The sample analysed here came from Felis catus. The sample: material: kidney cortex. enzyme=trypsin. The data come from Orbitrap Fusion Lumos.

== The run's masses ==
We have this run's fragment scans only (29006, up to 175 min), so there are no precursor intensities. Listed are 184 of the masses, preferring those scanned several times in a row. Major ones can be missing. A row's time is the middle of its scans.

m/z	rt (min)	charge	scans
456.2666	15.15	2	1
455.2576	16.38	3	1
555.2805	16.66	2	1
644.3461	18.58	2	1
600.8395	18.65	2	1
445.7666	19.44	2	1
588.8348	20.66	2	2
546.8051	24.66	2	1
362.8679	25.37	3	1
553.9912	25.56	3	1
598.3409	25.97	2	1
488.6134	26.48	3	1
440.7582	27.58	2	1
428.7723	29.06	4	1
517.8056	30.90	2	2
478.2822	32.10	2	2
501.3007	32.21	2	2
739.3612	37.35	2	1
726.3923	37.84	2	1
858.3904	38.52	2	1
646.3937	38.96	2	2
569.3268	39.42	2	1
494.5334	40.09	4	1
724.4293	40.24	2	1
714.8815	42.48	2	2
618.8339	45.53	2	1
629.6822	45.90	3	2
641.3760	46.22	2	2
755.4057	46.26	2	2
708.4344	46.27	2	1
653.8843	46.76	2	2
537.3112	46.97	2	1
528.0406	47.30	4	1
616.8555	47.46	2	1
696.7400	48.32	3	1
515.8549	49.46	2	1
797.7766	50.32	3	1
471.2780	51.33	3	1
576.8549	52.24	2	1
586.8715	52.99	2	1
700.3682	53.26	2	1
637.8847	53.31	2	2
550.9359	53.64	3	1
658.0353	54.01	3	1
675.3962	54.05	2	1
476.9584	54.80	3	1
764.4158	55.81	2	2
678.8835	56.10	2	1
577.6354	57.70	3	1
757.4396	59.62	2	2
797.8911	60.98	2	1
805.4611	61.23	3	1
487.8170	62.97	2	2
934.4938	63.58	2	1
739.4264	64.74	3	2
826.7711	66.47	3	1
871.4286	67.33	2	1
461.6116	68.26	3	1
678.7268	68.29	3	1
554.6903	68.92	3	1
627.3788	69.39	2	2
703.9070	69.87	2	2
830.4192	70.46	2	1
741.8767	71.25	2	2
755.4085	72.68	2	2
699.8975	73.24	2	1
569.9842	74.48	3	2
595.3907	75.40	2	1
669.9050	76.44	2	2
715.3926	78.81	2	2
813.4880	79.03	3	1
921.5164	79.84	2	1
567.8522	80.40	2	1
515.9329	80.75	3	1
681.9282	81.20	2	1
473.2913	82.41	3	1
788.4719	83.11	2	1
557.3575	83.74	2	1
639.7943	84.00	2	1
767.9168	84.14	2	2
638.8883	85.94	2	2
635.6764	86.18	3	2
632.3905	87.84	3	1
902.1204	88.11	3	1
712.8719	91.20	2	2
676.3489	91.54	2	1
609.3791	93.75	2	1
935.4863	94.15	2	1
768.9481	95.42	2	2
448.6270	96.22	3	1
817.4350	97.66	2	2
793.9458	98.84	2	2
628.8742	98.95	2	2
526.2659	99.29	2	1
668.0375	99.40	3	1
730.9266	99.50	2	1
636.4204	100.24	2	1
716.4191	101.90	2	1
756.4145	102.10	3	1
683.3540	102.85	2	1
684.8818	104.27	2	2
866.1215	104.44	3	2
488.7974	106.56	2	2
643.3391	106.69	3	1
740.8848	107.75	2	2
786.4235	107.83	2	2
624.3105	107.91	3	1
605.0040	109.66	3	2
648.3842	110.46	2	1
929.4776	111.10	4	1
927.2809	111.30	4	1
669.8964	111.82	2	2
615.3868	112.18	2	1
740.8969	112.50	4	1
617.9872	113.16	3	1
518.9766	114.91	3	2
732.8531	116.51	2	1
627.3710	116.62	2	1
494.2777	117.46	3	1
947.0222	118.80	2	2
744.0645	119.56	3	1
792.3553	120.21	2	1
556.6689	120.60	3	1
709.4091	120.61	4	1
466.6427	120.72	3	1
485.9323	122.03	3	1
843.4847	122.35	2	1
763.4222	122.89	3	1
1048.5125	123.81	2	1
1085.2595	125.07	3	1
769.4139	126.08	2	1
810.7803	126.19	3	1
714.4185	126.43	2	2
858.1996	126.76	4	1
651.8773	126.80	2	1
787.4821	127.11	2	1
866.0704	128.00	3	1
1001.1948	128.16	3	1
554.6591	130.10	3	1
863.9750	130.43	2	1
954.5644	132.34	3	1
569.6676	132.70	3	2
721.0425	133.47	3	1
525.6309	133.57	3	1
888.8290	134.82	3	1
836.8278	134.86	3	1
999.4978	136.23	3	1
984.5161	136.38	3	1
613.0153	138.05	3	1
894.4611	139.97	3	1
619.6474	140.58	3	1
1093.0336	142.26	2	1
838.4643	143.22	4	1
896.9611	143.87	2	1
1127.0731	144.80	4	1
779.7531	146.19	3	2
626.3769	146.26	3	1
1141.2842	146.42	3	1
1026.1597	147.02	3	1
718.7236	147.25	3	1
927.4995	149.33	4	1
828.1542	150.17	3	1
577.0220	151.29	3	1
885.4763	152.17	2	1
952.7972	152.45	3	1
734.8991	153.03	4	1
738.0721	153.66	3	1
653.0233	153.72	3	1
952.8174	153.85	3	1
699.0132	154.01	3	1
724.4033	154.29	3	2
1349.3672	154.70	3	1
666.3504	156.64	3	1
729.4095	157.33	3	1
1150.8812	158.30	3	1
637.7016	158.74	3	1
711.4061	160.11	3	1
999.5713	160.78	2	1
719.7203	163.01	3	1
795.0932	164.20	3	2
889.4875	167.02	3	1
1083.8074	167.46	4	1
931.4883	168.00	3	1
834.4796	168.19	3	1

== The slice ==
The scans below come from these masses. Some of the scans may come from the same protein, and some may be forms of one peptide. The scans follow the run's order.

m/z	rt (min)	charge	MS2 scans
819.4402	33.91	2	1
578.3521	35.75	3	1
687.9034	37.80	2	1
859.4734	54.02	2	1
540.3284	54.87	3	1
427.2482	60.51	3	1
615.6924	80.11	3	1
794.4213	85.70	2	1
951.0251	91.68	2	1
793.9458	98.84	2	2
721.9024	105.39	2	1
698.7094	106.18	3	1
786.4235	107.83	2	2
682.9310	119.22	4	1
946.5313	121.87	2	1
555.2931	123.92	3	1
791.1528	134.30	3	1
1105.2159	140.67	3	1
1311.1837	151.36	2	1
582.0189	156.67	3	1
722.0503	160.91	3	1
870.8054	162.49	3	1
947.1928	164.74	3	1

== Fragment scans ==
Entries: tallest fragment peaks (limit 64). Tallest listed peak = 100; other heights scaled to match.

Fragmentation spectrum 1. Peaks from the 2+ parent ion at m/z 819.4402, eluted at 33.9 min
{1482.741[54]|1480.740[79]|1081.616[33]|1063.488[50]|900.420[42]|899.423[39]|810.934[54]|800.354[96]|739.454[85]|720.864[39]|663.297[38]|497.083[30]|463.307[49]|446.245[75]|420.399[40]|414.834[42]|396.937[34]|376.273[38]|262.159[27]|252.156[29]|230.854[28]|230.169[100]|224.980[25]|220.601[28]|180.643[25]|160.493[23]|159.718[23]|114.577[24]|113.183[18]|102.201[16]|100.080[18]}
Assigned peaks:
376.273: y1
463.307: y2
739.454: y4
446.245: b2
663.297: b4
800.354: b5
899.423: b6
230.169: whole tag
900.420: b6 isotope
Sequence: (+229.16)-TDGC(+57.02)HVYLSK(+229.16) 99%
Source protein: Adenylyl cyclase-associated protein (CAP1, A0ABI8AJ08)

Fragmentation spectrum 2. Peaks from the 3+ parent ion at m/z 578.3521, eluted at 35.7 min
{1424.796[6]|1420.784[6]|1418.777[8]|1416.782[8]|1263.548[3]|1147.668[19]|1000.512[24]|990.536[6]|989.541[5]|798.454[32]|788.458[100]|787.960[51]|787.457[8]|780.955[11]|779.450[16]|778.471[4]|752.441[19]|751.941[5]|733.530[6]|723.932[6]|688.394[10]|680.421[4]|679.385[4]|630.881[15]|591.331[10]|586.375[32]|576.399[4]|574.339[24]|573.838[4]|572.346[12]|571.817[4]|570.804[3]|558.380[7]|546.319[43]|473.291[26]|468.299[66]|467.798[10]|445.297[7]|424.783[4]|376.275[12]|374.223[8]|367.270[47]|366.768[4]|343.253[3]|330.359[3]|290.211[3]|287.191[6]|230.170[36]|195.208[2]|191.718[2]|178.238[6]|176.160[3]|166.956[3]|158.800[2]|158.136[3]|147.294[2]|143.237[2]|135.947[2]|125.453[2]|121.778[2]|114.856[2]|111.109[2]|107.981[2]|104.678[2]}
Assigned peaks:
376.275: y1
733.530: y2
367.270: y2^2
424.783: y3^2
468.299: y4^2
1147.668: y6
574.339: y6^2
630.881: y7^2
680.421: y8^2
723.932: y9^2
287.191: b1
374.223: b2
473.291: b3
586.375: b4
798.454: b6
1000.512: b8
679.385: b9^2
445.297: a3
558.380: a4
572.346: p-H2O^3
230.170: whole tag
Sequence: (+229.16)-GSVLPN(+0.98)SDK(+229.16)K(+229.16) 99%
Source protein: Sterol carrier protein 2 (SCP2, A0ABI7ZBT2)

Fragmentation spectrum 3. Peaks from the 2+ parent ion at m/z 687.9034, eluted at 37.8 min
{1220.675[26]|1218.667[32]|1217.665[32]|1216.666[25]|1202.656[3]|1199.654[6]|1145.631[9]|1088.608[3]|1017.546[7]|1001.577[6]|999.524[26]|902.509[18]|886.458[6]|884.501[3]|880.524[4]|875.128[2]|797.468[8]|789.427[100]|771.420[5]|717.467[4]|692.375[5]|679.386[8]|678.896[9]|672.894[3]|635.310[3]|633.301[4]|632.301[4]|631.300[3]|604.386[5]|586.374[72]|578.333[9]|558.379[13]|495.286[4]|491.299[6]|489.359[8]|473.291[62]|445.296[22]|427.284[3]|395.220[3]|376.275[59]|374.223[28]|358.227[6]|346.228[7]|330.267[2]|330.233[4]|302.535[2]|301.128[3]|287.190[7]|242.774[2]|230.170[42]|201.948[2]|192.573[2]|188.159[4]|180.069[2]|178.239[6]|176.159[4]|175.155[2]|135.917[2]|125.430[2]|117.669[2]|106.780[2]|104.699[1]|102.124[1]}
Against scan 2, the neutral mass is about 358.24 Da lighter. Recurring here: that scan's b1, b2, b3, b4 and y1. Moved by the same mass, divided by the ion's charge: that scan's y6 to 789.427 (y5 here), y6^2 to 395.220 (y5^2 here).
Assigned peaks:
376.275: y1
491.299: y2
578.333: y3
692.375: y4
789.427: y5
395.220: y5^2
902.509: y6
1001.577: y7
1088.608: y8
287.190: b1
374.223: b2
473.291: b3
586.374: b4
797.468: b6
884.501: b7
999.524: b8
771.420: y5-H2O
346.228: a2
445.296: a3
558.379: a4
678.896: p-H2O^2
679.386: p-NH3^2
230.170: whole tag
Sequence: (+229.16)-GSVLPNSDK(+229.16) 99%
Source protein: Sterol carrier protein 2 (SCP2, A0ABI7ZBT2)

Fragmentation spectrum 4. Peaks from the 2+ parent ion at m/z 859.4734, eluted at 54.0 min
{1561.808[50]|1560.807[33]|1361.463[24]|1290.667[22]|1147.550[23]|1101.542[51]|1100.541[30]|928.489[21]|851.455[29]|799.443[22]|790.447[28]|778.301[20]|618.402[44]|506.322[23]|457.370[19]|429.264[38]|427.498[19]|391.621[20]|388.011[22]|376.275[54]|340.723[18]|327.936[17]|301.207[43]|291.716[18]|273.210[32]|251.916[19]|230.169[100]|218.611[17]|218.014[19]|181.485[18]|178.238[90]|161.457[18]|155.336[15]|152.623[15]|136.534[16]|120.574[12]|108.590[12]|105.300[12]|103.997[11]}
Assigned peaks:
376.275: y1
618.402: y3
790.447: y5
301.207: b1
429.264: b2
799.443: b5
928.489: b6
1100.541: b8
273.210: a1
230.169: whole tag
Sequence: (+229.16)-AQLQEEGDLEK(+229.16) 99%
Source protein: Cytochrome P450 family 4 subfamily A member 11 (CYP4A11, A0ABI7ZPL5)

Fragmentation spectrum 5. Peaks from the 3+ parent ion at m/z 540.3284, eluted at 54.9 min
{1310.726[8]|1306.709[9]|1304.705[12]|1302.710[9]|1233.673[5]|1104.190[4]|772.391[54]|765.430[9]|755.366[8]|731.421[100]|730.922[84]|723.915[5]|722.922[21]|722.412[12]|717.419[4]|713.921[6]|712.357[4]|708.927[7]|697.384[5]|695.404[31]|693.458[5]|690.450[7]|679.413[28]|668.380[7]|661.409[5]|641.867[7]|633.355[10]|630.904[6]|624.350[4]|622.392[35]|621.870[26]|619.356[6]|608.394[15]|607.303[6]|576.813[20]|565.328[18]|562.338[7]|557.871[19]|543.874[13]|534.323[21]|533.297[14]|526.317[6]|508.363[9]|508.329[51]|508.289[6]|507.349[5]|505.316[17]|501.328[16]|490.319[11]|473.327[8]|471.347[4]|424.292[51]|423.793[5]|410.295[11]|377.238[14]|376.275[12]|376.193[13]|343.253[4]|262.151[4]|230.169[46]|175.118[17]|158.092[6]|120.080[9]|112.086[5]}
Assigned peaks:
175.118: y1
262.151: y2
376.193: y3
772.391: y7
565.328: y8^2
621.870: y9^2
377.238: b1
490.319: b2
424.292: b3^2
501.328: b5^2
557.871: b6^2
622.392: b7^2
679.413: b8^2
722.922: b9^2
158.092: y1-NH3
755.366: y7-NH3
713.921: b9-H2O^2
534.323: p-H2O^3
112.086: imm R-NH3
120.080: imm F
230.169: whole tag
Sequence: (+229.16)-FLK(+229.16)PGLENSR 99%
Source protein: Sterol carrier protein 2 (SCP2, A0ABI7ZBT2)

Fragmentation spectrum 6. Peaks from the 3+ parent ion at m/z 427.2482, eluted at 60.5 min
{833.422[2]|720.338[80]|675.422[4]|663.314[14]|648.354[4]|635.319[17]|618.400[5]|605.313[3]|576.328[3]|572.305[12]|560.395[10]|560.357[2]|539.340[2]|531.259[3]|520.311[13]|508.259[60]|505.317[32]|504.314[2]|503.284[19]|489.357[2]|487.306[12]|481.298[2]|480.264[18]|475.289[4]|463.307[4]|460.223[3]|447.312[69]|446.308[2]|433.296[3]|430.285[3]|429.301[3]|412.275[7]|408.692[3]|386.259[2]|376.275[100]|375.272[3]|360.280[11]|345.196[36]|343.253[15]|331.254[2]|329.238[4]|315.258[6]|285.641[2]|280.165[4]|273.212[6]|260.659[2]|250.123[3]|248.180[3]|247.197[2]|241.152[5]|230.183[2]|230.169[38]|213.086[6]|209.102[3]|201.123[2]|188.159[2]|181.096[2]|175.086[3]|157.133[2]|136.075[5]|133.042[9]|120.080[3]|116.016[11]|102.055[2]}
Assigned peaks:
376.275: y1
447.312: y2
560.395: y3
675.422: y4
345.196: b1
508.259: b2
605.313: b3
720.338: b4
833.422: b5
429.301: y2-H2O
430.285: y2-NH3
480.264: a2
213.086: internal-PD
136.075: imm Y
230.169: whole tag
Sequence: (+229.16)-DYPDLAK(+229.16) 99%
Source protein: Sterol carrier protein 2 (SCP2, A0ABI7ZBT2)

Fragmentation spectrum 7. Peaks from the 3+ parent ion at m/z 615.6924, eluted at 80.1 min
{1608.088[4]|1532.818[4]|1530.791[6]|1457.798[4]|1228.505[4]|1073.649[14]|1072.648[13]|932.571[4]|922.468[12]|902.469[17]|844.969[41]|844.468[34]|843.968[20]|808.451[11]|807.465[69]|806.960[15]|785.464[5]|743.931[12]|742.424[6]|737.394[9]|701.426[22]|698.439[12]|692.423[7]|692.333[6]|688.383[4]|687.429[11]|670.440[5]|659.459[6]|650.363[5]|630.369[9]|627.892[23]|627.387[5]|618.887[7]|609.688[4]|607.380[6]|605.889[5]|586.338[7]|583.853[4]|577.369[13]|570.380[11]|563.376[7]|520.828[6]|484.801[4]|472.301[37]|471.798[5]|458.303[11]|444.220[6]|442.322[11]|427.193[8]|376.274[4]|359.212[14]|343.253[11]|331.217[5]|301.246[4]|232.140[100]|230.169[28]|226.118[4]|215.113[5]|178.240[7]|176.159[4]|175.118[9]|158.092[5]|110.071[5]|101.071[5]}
Assigned peaks:
175.118: y1
232.140: y2
444.220: y4
692.333: y6
902.469: y8
630.369: y9^2
743.931: y11^2
359.212: b1
472.301: b2
586.338: b3
520.828: b5^2
577.369: b6^2
627.892: b7^2
701.426: b8^2
807.465: b10^2
158.092: y1-NH3
215.113: y2-NH3
427.193: y4-NH3
618.887: b7-H2O^2
692.423: b8-H2O^2
331.217: a1
609.688: p-H2O^3
230.169: whole tag
Sequence: (+229.16)-ELNK(+229.16)PITFPDGR 99%
Source protein: Cytochrome P450 family 4 subfamily A member 11 (CYP4A11, A0ABI7ZPL5)

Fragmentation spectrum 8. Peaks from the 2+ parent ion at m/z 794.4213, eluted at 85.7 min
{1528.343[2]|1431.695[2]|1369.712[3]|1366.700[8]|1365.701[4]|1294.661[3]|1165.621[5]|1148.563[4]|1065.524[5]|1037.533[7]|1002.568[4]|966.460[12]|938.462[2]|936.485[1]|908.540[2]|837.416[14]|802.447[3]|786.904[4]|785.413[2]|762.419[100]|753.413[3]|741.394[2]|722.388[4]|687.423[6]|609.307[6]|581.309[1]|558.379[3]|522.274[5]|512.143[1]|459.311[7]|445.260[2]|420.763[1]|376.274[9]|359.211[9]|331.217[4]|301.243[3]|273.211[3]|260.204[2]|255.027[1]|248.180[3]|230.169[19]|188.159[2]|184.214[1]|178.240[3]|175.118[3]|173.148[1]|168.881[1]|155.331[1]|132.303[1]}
Assigned peaks:
376.274: y1
359.211: b1
522.274: b2
609.307: b3
722.388: b4
837.416: b5
966.460: b6
1065.524: b7
459.311: y2-CH4SO
558.379: y3-CH4SO
687.423: y4-CH4SO
802.447: y5-CH4SO
1002.568: y7-CH4SO
1165.621: y8-CH4SO
1148.563: b8-CH4SO
331.217: a1
581.309: a3
938.462: a6
1037.533: a7
762.419: p-CH4SO^2
785.413: p-H2O^2
230.169: whole tag
Sequence: (+229.16)-EYSLDEVM(+15.99)K(+229.16) 99%
Source protein: Sterol carrier protein 2 (SCP2, A0ABI7ZBT2)

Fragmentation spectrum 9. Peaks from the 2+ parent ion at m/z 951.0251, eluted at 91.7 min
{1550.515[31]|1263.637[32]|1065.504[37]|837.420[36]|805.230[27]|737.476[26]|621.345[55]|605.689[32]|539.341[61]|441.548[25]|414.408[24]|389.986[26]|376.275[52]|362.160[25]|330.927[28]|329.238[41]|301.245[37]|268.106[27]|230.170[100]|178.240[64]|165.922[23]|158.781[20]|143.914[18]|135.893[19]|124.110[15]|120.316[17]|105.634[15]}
Assigned peaks:
376.275: y1
539.341: y2
737.476: y4
329.238: b1
621.345: b3
837.420: b5
1065.504: b7
1263.637: b9
301.245: a1
230.170: whole tag
Sequence: (+229.16)-VYETDNNVVVYK(+229.16) 99%
Source protein: 6-pyruvoyl tetrahydrobiopterin synthase (PTS, A0ABI7ZJH8)

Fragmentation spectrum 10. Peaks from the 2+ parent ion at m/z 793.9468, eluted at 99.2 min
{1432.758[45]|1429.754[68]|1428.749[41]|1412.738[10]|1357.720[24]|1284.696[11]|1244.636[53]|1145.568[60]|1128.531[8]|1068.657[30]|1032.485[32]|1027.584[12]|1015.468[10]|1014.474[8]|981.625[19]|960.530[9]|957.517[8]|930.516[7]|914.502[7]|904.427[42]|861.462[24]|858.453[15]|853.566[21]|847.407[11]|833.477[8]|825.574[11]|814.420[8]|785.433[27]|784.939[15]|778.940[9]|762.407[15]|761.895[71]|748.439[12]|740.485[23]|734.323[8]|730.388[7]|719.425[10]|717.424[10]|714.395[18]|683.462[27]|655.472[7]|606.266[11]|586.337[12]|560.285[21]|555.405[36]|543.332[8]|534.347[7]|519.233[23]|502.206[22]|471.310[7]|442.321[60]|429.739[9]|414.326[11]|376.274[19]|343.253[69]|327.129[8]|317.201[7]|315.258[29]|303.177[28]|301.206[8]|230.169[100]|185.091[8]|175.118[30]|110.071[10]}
Assigned peaks:
175.118: y1
519.233: y4
606.266: y5
734.323: y6
847.407: y7
904.427: y8
1032.485: y9
1145.568: y10
1244.636: y11
343.253: b1
442.321: b2
555.405: b3
683.462: b4
740.485: b5
853.566: b6
981.625: b7
1068.657: b8
502.206: y4-NH3
1014.474: y9-H2O
1015.468: y9-NH3
315.258: a1
414.326: a2
655.472: a4
825.574: a6
784.939: p-H2O^2
785.433: p-NH3^2
185.091: internal-SP
230.169: whole tag
Sequence: (+229.16)-LVLQGLQSPSC(+57.02)R 99%
Source protein: Ribonuclease inhibitor (RNH1, A0ABI7W5Q9)

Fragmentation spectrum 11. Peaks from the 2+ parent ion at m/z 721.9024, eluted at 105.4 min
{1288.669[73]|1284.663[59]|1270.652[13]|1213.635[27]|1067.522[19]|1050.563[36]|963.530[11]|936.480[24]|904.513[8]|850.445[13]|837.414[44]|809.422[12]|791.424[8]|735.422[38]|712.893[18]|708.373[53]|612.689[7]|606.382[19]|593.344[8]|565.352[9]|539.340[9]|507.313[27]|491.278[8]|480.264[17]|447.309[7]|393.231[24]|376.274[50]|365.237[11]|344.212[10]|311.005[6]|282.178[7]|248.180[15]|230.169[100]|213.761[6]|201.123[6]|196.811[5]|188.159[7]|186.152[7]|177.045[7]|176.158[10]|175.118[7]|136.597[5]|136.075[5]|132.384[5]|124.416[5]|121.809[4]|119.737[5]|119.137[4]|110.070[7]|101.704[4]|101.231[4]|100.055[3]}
Assigned peaks:
376.274: y1
507.313: y2
606.382: y3
735.422: y4
850.445: y5
963.530: y6
1050.563: y7
393.231: b1
480.264: b2
593.344: b3
708.373: b4
837.414: b5
936.480: b6
1067.522: b7
365.237: a1
565.352: a3
809.422: a5
712.893: p-H2O^2
201.123: internal-SL
136.075: imm Y
230.169: whole tag
Sequence: (+229.16)-YSLDEVMK(+229.16) 99%
Source protein: Sterol carrier protein 2 (SCP2, A0ABI7ZBT2)

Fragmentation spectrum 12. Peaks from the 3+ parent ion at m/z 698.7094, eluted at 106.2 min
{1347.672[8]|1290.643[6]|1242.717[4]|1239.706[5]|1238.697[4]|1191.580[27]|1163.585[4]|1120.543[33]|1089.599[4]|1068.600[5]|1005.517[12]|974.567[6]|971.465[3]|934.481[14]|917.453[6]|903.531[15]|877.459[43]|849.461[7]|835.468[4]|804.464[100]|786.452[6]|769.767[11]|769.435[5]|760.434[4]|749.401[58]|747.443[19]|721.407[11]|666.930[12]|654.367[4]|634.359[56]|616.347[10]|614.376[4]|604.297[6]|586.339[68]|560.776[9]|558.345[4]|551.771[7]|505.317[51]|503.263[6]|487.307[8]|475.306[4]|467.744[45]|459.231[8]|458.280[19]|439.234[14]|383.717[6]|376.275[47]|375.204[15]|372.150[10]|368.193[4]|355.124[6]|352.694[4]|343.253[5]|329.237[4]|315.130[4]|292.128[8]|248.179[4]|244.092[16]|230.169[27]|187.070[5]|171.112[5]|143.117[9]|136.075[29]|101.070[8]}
Assigned peaks:
376.275: y1
505.317: y2
634.359: y3
747.443: y4
804.464: y5
903.531: y6
974.567: y7
1089.599: y8
343.253: b1
458.280: b2
586.339: b3
749.401: b4
877.459: b5
934.481: b6
1005.517: b7
1120.543: b8
1191.580: b9
1290.643: b10
1347.672: b11
487.307: y2-H2O
616.347: y3-H2O
786.452: y5-H2O
917.453: b6-NH3
558.345: a3
721.407: a4
849.461: a5
1163.585: a9
143.117: internal-AV-CO
171.112: internal-AV
187.070: internal-AD
244.092: internal-DQ
292.128: internal-QY
315.130: internal-GADA
372.150: internal-QGAD
101.070: imm Q
136.075: imm Y
230.169: whole tag
Sequence: (+229.16)-IDQYQGADAVGLEEK(+229.16) 99%
Source protein: PITH domain-containing protein (TXNL1, A0ABI7YDP3)

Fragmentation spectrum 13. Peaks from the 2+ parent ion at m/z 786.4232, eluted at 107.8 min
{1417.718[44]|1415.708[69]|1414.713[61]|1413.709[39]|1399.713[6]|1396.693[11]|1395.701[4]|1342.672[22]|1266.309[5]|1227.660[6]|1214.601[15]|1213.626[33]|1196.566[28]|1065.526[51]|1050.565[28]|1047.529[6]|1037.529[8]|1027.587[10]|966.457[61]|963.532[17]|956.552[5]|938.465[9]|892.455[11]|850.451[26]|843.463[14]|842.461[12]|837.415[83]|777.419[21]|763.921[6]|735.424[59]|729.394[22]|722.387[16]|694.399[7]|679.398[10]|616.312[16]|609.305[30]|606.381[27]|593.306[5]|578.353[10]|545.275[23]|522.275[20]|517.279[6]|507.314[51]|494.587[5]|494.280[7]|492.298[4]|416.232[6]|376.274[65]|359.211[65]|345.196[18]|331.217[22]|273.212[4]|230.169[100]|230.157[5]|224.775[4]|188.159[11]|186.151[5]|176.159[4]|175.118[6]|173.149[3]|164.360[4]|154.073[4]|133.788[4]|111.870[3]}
Compared with scan 8, this peptide measures about 16.00 Da lighter. The peaks in common include that scan's b1, b2, b3, b4, b5, b6, b7 and y1.
Assigned peaks:
376.274: y1
507.314: y2
606.381: y3
735.424: y4
850.451: y5
963.532: y6
1050.565: y7
1213.626: y8
359.211: b1
522.275: b2
609.305: b3
722.387: b4
837.415: b5
966.457: b6
1065.526: b7
1196.566: b8
517.279: y7-NH3^2
331.217: a1
494.280: a2
938.465: a6
1037.529: a7
777.419: p-H2O^2
230.169: whole tag
Sequence: (+229.16)-EYSLDEVMK(+229.16) 99%
Source protein: Sterol carrier protein 2 (SCP2, A0ABI7ZBT2)
Another precursor seems to contribute: (+229.16)-DAEALYTAMK(+229.16)/2 at m/z 785.93, with b2 416.232, b3 545.275, y3 578.353, b4 616.312, y4 679.398, b5 729.394, y5 842.461, b6 892.455

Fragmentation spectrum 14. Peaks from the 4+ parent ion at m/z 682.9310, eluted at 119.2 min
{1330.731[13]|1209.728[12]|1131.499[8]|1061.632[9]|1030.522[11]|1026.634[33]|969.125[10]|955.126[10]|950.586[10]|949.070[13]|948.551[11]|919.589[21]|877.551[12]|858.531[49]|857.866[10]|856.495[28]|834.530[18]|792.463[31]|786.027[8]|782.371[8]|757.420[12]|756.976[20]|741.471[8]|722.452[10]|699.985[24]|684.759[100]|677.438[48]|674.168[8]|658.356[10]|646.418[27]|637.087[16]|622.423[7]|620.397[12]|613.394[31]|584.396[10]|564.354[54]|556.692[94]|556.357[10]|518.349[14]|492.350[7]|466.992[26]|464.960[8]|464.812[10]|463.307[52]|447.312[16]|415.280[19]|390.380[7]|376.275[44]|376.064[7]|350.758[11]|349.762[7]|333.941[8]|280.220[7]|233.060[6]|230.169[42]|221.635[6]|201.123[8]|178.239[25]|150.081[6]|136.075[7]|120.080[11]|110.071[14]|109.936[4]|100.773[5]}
Assigned peaks:
376.275: y1
463.307: y2
564.354: y3
677.438: y4
792.463: y5
948.551: y7
1061.632: y8
1330.731: y11
950.586: y14^2
350.758: b2^2
415.280: b3^2
464.812: b4^2
699.985: b6^2
466.992: b6^3
518.349: b8^3
834.530: b9^2
556.692: b9^3
919.589: b11^2
613.394: b11^3
969.125: b12^2
646.418: b12^3
1026.634: b13^2
684.759: b13^3
722.452: b14^3
230.169: whole tag
Sequence: (+229.16)-K(+229.16)IEVIK(+229.16)PGDLGVDLTSK(+229.16) 99%
Source protein: Electron transfer flavoprotein subunit beta (Etfb, M3VZA6)

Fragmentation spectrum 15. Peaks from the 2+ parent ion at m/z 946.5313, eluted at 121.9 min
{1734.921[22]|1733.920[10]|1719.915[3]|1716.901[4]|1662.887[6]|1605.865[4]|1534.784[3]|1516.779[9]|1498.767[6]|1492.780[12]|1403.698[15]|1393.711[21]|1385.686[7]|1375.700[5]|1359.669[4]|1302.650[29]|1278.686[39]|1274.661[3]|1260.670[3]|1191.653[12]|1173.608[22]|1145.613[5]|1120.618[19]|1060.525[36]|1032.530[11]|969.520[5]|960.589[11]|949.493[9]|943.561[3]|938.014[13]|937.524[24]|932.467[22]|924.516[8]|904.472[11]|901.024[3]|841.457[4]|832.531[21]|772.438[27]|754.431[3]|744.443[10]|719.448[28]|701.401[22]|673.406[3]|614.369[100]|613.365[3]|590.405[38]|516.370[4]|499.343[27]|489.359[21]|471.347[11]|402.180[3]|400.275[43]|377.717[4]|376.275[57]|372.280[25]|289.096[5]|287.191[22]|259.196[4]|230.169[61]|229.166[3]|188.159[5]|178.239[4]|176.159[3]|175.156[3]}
Assigned peaks:
376.275: y1
489.359: y2
590.405: y3
719.448: y4
832.531: y5
960.589: y6
1120.618: y7
1191.653: y8
1278.686: y9
1393.711: y10
1492.780: y11
1605.865: y12
287.191: b1
400.275: b2
499.343: b3
614.369: b4
701.401: b5
772.438: b6
932.467: b7
1060.525: b8
1173.608: b9
1302.650: b10
1403.698: b11
1516.779: b12
943.561: y6-NH3
1260.670: y9-H2O
1375.700: y10-H2O
754.431: b6-H2O
1385.686: b11-H2O
1498.767: b12-H2O
259.196: a1
372.280: a2
471.347: a3
673.406: a5
744.443: a6
904.472: a7
1032.530: a8
1145.613: a9
1274.661: a10
937.524: p-H2O^2
938.014: p-NH3^2
289.096: internal-C(+57.02)Q
402.180: internal-C(+57.02)QL
230.169: whole tag
Sequence: (+229.16)-GLVDSAC(+57.02)QLETLK(+229.16) 99%
Source protein: Ribonuclease inhibitor (RNH1, A0ABI7W5Q9)

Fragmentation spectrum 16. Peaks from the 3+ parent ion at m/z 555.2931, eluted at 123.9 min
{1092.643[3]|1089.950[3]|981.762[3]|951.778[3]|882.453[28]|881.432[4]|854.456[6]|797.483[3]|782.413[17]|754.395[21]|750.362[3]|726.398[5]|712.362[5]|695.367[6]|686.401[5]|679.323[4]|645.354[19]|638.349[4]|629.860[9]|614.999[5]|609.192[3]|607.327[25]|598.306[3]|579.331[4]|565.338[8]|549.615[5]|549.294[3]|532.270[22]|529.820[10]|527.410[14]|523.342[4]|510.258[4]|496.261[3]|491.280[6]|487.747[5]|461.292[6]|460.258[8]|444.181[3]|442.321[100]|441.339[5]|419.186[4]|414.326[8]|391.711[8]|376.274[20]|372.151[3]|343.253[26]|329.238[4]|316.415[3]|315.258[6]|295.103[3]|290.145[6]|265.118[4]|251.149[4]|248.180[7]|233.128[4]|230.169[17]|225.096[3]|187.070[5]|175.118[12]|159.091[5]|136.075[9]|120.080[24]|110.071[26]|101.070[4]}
Assigned peaks:
175.118: y1
290.145: y2
419.186: y3
532.270: y4
645.354: y5
782.413: y6
391.711: y6^2
460.258: b2
607.327: b3
754.395: b4
882.453: b5
510.258: b6^2
579.331: a3
726.398: a4
854.456: a5
549.615: p-NH3^3
101.070: imm Q
110.071: imm H
120.080: imm F
230.169: whole tag
Sequence: (+229.16)-TEFFQHLIEDR 99%
Source protein: SEC24 homolog B, COPII coat complex component (SEC24B, A0ABI7Y130)

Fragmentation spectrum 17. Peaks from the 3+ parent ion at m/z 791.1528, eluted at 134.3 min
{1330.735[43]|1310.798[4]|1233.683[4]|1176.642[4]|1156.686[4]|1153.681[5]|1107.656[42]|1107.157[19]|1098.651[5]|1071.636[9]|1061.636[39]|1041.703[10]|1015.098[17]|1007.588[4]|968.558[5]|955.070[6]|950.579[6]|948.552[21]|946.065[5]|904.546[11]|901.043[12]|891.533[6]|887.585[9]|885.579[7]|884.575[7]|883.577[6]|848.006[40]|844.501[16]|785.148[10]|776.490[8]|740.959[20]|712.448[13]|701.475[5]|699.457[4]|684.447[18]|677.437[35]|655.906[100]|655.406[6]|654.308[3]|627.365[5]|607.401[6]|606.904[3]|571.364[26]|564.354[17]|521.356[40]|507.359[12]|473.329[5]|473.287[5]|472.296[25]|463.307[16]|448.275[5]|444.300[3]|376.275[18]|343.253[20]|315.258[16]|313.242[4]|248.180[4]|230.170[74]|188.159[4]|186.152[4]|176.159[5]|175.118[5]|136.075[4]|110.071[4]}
Against scan 14, this peptide measures about 357.26 Da lighter. Shared peaks include scan 14's y1, y2, y3, y4, y7, y8, y11 and y14^2. Moved by the same mass, divided by the ion's charge: that scan's b6^2 to 521.356 (b5^2 here), b9^2 to 655.906 (b8^2 here), b11^2 to 740.959 (b10^2 here), b13^2 to 848.006 (b12^2 here).
Assigned peaks:
376.275: y1
463.307: y2
564.354: y3
677.437: y4
891.533: y6
948.552: y7
1061.636: y8
1233.683: y10
1330.735: y11
844.501: y12^2
901.043: y13^2
950.579: y14^2
1015.098: y15^2
343.253: b1
472.296: b2
571.364: b3
684.447: b4
1041.703: b5
521.356: b5^2
1310.798: b8
655.906: b8^2
712.448: b9^2
740.959: b10^2
848.006: b12^2
904.546: b13^2
955.070: b14^2
946.065: b14-H2O^2
315.258: a1
444.300: a2
785.148: p-H2O^3
627.365: internal-K(+229.16)PGD
699.457: internal-EVIK(+229.16)
230.170: whole tag
Sequence: (+229.16)-IEVIK(+229.16)PGDLGVDLTSK(+229.16) 99%
Source protein: Electron transfer flavoprotein subunit beta (Etfb, M3VZA6)

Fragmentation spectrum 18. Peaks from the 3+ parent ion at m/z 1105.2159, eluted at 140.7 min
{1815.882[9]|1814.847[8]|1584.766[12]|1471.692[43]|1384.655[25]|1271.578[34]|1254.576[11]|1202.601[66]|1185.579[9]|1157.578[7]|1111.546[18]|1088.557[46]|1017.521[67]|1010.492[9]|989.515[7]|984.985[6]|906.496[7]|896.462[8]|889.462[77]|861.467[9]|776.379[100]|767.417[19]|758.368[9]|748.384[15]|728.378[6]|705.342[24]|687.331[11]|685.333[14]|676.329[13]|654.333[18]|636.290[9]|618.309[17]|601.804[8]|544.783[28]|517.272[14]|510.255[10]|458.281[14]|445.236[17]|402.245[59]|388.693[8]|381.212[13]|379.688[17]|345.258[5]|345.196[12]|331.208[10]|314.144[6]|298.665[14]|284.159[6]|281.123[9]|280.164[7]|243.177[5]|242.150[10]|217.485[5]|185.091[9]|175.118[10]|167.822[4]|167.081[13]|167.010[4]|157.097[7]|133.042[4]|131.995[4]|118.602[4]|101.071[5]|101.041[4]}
Assigned peaks:
175.118: y1
331.208: y3
402.245: y4
517.272: y5
654.333: y6
767.417: y7
896.462: y8
1010.492: y9
1111.546: y10
1271.578: y11
636.290: y11^2
1384.655: y12
1471.692: y13
1584.766: y14
345.196: b1
458.281: b2
618.309: b3
705.342: b4
776.379: b5
889.462: b6
1017.521: b7
1088.557: b8
1202.601: b9
687.331: b4-H2O
758.368: b5-H2O
1185.579: b9-NH3
748.384: a5
861.467: a6
157.097: internal-GV
167.081: internal-PS-H2O
185.091: internal-PS
242.150: internal-LQ
314.144: internal-QAN
101.071: imm Q
133.042: imm C(cam)
Sequence: (+229.16)-DIC(+57.02)SALQANPSLTELSLC(+57.02)TNELHDAGVR 99%
Source protein: Ribonuclease inhibitor (RNH1, A0ABI7W5Q9)

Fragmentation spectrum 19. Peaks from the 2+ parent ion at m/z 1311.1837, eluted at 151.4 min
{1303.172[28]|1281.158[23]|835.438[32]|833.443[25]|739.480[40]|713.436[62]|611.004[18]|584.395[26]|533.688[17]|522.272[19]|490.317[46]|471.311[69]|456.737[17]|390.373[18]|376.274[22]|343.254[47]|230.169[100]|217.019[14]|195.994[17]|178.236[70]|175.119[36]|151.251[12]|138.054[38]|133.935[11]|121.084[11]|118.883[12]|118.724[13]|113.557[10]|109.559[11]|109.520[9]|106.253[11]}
Assigned peaks:
175.119: y1
739.480: y7
343.254: b1
471.311: b2
584.395: b3
713.436: b4
230.169: whole tag
Sequence: (+229.16)-LQLEYC(+57.02)NLTAASC(+57.02)EPLAAVLR 90%
Source protein: Ribonuclease inhibitor (RNH1, A0ABI7W5Q9)

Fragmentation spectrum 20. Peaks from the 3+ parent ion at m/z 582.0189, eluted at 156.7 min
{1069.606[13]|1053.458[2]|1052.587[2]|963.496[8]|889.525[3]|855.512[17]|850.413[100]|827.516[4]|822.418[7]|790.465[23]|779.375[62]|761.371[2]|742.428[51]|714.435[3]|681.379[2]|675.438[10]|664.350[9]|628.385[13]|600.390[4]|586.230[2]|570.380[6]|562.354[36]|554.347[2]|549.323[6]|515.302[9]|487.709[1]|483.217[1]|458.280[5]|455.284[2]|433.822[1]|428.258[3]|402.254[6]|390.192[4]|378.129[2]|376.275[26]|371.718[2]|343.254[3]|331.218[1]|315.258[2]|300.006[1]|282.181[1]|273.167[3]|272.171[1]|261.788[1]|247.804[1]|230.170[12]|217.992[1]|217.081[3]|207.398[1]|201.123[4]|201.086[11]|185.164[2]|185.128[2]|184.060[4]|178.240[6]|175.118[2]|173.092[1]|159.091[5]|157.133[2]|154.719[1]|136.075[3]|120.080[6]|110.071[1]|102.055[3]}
Assigned peaks:
376.275: y1
562.354: y2
675.438: y3
790.465: y4
889.525: y5
343.254: b1
458.280: b2
515.302: b3
628.385: b4
742.428: b5
855.512: b6
1069.606: b8
273.167: y2-NH3^2
1052.587: b8-NH3
315.258: a1
600.390: a4
714.435: a5
827.516: a6
159.091: imm W
230.170: whole tag
Sequence: (+229.16)-LDGLNLVDIWK(+229.16) 99%
Source protein: Alkaline phosphatase, tissue-nonspecific isozyme (ALPL, Q29486)

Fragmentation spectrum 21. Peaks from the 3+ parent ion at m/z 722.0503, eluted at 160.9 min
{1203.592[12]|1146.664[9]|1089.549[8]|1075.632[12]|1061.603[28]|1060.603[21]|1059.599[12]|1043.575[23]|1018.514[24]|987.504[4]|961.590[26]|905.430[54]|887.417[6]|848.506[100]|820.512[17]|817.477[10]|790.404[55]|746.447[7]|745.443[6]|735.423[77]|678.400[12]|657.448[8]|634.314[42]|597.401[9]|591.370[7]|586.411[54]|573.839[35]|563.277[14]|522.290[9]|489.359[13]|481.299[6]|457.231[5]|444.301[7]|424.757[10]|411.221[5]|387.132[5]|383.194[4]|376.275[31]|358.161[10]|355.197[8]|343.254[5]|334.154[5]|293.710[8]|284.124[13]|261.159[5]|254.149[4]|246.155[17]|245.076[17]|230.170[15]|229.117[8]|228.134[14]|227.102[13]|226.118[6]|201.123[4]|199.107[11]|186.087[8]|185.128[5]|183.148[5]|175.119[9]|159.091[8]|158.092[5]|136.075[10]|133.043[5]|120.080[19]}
Assigned peaks:
376.275: y1
489.359: y2
586.411: y3
293.710: y3^2
657.448: y4
817.477: y5
1043.575: y7
522.290: y7^2
245.076: b2
358.161: b3
457.231: b4
387.132: internal-PEC(+57.02)
120.080: imm F
133.043: imm C(cam)
159.091: imm W
230.170: whole tag
Sequence: EDLVFIFWAPEC(+57.02)APLK(+229.16) 99%
Source protein: ADF-H domain-containing protein (MANF, A0ABI7ZQ15)

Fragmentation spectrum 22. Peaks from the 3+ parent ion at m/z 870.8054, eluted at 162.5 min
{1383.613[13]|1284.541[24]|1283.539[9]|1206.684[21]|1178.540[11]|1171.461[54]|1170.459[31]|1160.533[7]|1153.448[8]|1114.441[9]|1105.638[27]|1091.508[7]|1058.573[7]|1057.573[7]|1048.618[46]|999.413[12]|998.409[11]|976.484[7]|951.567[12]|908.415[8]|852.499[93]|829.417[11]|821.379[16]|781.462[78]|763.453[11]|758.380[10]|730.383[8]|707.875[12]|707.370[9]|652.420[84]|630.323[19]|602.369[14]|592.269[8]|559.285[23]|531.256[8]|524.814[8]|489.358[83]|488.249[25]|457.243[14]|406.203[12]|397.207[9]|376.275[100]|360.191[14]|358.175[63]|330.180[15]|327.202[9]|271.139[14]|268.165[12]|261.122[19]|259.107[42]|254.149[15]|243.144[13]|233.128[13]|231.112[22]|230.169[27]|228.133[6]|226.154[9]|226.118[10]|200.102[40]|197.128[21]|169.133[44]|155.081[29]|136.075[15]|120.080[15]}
Assigned peaks:
376.275: y1
489.358: y2
652.420: y3
781.462: y4
852.499: y5
951.567: y6
1048.618: y7
524.814: y7^2
1105.638: y8
1206.684: y9
200.102: b3
271.139: b4
531.256: b6
630.323: b7
758.380: b8
829.417: b9
976.484: b10
1091.508: b11
1178.540: b12
763.453: y4-H2O
1160.533: b12-H2O
243.144: a4
730.383: a8
155.081: internal-GP
169.133: internal-PV-CO
197.128: internal-PV
228.133: internal-VQ
233.128: internal-PY-CO
254.149: internal-GPV
261.122: internal-PY
268.165: internal-PVA
360.191: internal-PYV
397.207: internal-PVAE
488.249: internal-PYVQ
559.285: internal-PYVQA
120.080: imm F
136.075: imm Y
230.169: whole tag
Sequence: AGAAPYVQAFDSLLTGPVAEYLK(+229.16) 99%
Source protein: Adenylyl cyclase-associated protein (CAP1, A0ABI8AJ08)

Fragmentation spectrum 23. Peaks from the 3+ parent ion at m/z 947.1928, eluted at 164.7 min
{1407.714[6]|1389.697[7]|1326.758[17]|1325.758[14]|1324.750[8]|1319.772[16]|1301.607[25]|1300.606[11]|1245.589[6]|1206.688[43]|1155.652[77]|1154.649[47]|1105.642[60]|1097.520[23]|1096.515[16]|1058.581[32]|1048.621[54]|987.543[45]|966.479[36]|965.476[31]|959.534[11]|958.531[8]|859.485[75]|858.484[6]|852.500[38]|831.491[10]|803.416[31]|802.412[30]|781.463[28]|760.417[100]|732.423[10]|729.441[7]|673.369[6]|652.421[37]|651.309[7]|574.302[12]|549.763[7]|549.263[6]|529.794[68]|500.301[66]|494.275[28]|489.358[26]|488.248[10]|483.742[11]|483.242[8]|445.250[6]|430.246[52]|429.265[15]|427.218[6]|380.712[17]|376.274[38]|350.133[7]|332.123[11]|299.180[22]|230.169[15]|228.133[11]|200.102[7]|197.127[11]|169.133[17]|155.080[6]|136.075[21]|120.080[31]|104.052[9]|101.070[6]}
Relative to scan 22, the neutral mass is about 229.16 Da heavier. Shared peaks include scan 22's y1, y2, y3, y4, y5, y7, y8 and y9. Moved by the same mass: that scan's b3 to 429.265, b4 to 500.301, b6 to 760.417, b7 to 859.485, b8 to 987.543.
Assigned peaks:
376.274: y1
489.358: y2
652.421: y3
781.463: y4
852.500: y5
1048.621: y7
1105.642: y8
1206.688: y9
1319.772: y10
429.265: b3
500.301: b4
760.417: b6
859.485: b7
987.543: b8
1058.581: b9
1407.714: b12
1389.697: b12-H2O
732.423: a6
831.491: a7
155.080: internal-GP
169.133: internal-PV-CO
197.127: internal-PV
200.102: internal-QA
228.133: internal-VQ
332.123: internal-FDS-H2O
350.133: internal-FDS
488.248: internal-PYVQ
101.070: imm Q
120.080: imm F
136.075: imm Y
230.169: whole tag
Sequence: (+229.16)-AGAAPYVQAFDSLLTGPVAEYLK(+229.16) 99%
Source protein: Adenylyl cyclase-associated protein (CAP1, A0ABI8AJ08)
Another precursor seems to contribute: (+229.16)-TQDVEYMFGIVGIPVTEIAVAAQR/3 at m/z 946.18, with y4 445.250, b3 574.302, b4 673.369, b5 802.412, y9 958.531, b6 965.476, b7 1096.515, y11 1154.649, b9 1300.606, y13 1324.750

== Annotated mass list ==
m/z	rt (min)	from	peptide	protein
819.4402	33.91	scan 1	(+229.16)-TDGC(+57.02)HVYLSK(+229.16)	CAP1
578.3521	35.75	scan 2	(+229.16)-GSVLPN(+0.98)SDK(+229.16)K(+229.16)	SCP2
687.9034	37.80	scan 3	(+229.16)-GSVLPNSDK(+229.16)	SCP2
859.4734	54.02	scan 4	(+229.16)-AQLQEEGDLEK(+229.16)	CYP4A11
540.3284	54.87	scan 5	(+229.16)-FLK(+229.16)PGLENSR	SCP2
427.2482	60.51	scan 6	(+229.16)-DYPDLAK(+229.16)	SCP2
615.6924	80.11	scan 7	(+229.16)-ELNK(+229.16)PITFPDGR	CYP4A11
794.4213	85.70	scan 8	(+229.16)-EYSLDEVM(+15.99)K(+229.16)	SCP2
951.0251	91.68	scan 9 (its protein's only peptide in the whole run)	(+229.16)-VYETDNNVVVYK(+229.16)	PTS (rests on one peptide)
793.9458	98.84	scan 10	(+229.16)-LVLQGLQSPSC(+57.02)R	RNH1
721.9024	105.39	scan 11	(+229.16)-YSLDEVMK(+229.16)	SCP2
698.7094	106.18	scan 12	(+229.16)-IDQYQGADAVGLEEK(+229.16)	TXNL1
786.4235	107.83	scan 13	(+229.16)-EYSLDEVMK(+229.16)	SCP2
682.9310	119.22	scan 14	(+229.16)-K(+229.16)IEVIK(+229.16)PGDLGVDLTSK(+229.16)	Etfb
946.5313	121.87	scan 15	(+229.16)-GLVDSAC(+57.02)QLETLK(+229.16)	RNH1
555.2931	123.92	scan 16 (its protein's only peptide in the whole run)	(+229.16)-TEFFQHLIEDR	SEC24B (rests on one peptide)
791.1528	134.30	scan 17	(+229.16)-IEVIK(+229.16)PGDLGVDLTSK(+229.16)	Etfb
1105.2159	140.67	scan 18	(+229.16)-DIC(+57.02)SALQANPSLTELSLC(+57.02)TNELHDAGVR	RNH1
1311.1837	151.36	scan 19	(+229.16)-LQLEYC(+57.02)NLTAASC(+57.02)EPLAAVLR	RNH1
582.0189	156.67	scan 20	(+229.16)-LDGLNLVDIWK(+229.16)	ALPL
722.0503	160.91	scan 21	EDLVFIFWAPEC(+57.02)APLK(+229.16)	MANF
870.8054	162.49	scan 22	AGAAPYVQAFDSLLTGPVAEYLK(+229.16)	CAP1
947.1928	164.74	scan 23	(+229.16)-AGAAPYVQAFDSLLTGPVAEYLK(+229.16)	CAP1

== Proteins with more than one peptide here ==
- Scans 1, 22 and 23: 2 peptides of Adenylyl cyclase-associated protein (CAP1, A0ABI8AJ08). These scans cover residues 42-64 and 417-426 of its 479 residues.
- Scans 2, 3, 5, 6, 8, 11 and 13: 6 peptides of Sterol carrier protein 2 (SCP2, A0ABI7ZBT2). These scans cover residues 38-54, 221-229 and 498-507 of its 562 residues.
- Scans 4 and 7: 2 peptides of Cytochrome P450 family 4 subfamily A member 11 (CYP4A11, A0ABI7ZPL5). These scans cover residues 272-282 and 392-403 of its 510 residues.
- Scans 10, 15, 18 and 19: 4 peptides of Ribonuclease inhibitor (RNH1, A0ABI7W5Q9). These scans cover residues 85-124, 185-205 and 231-243 of its 499 residues.
- Scans 14 and 17: 2 peptides of Electron transfer flavoprotein subunit beta (Etfb, M3VZA6). These scans cover residues 205-221 of its 255 residues.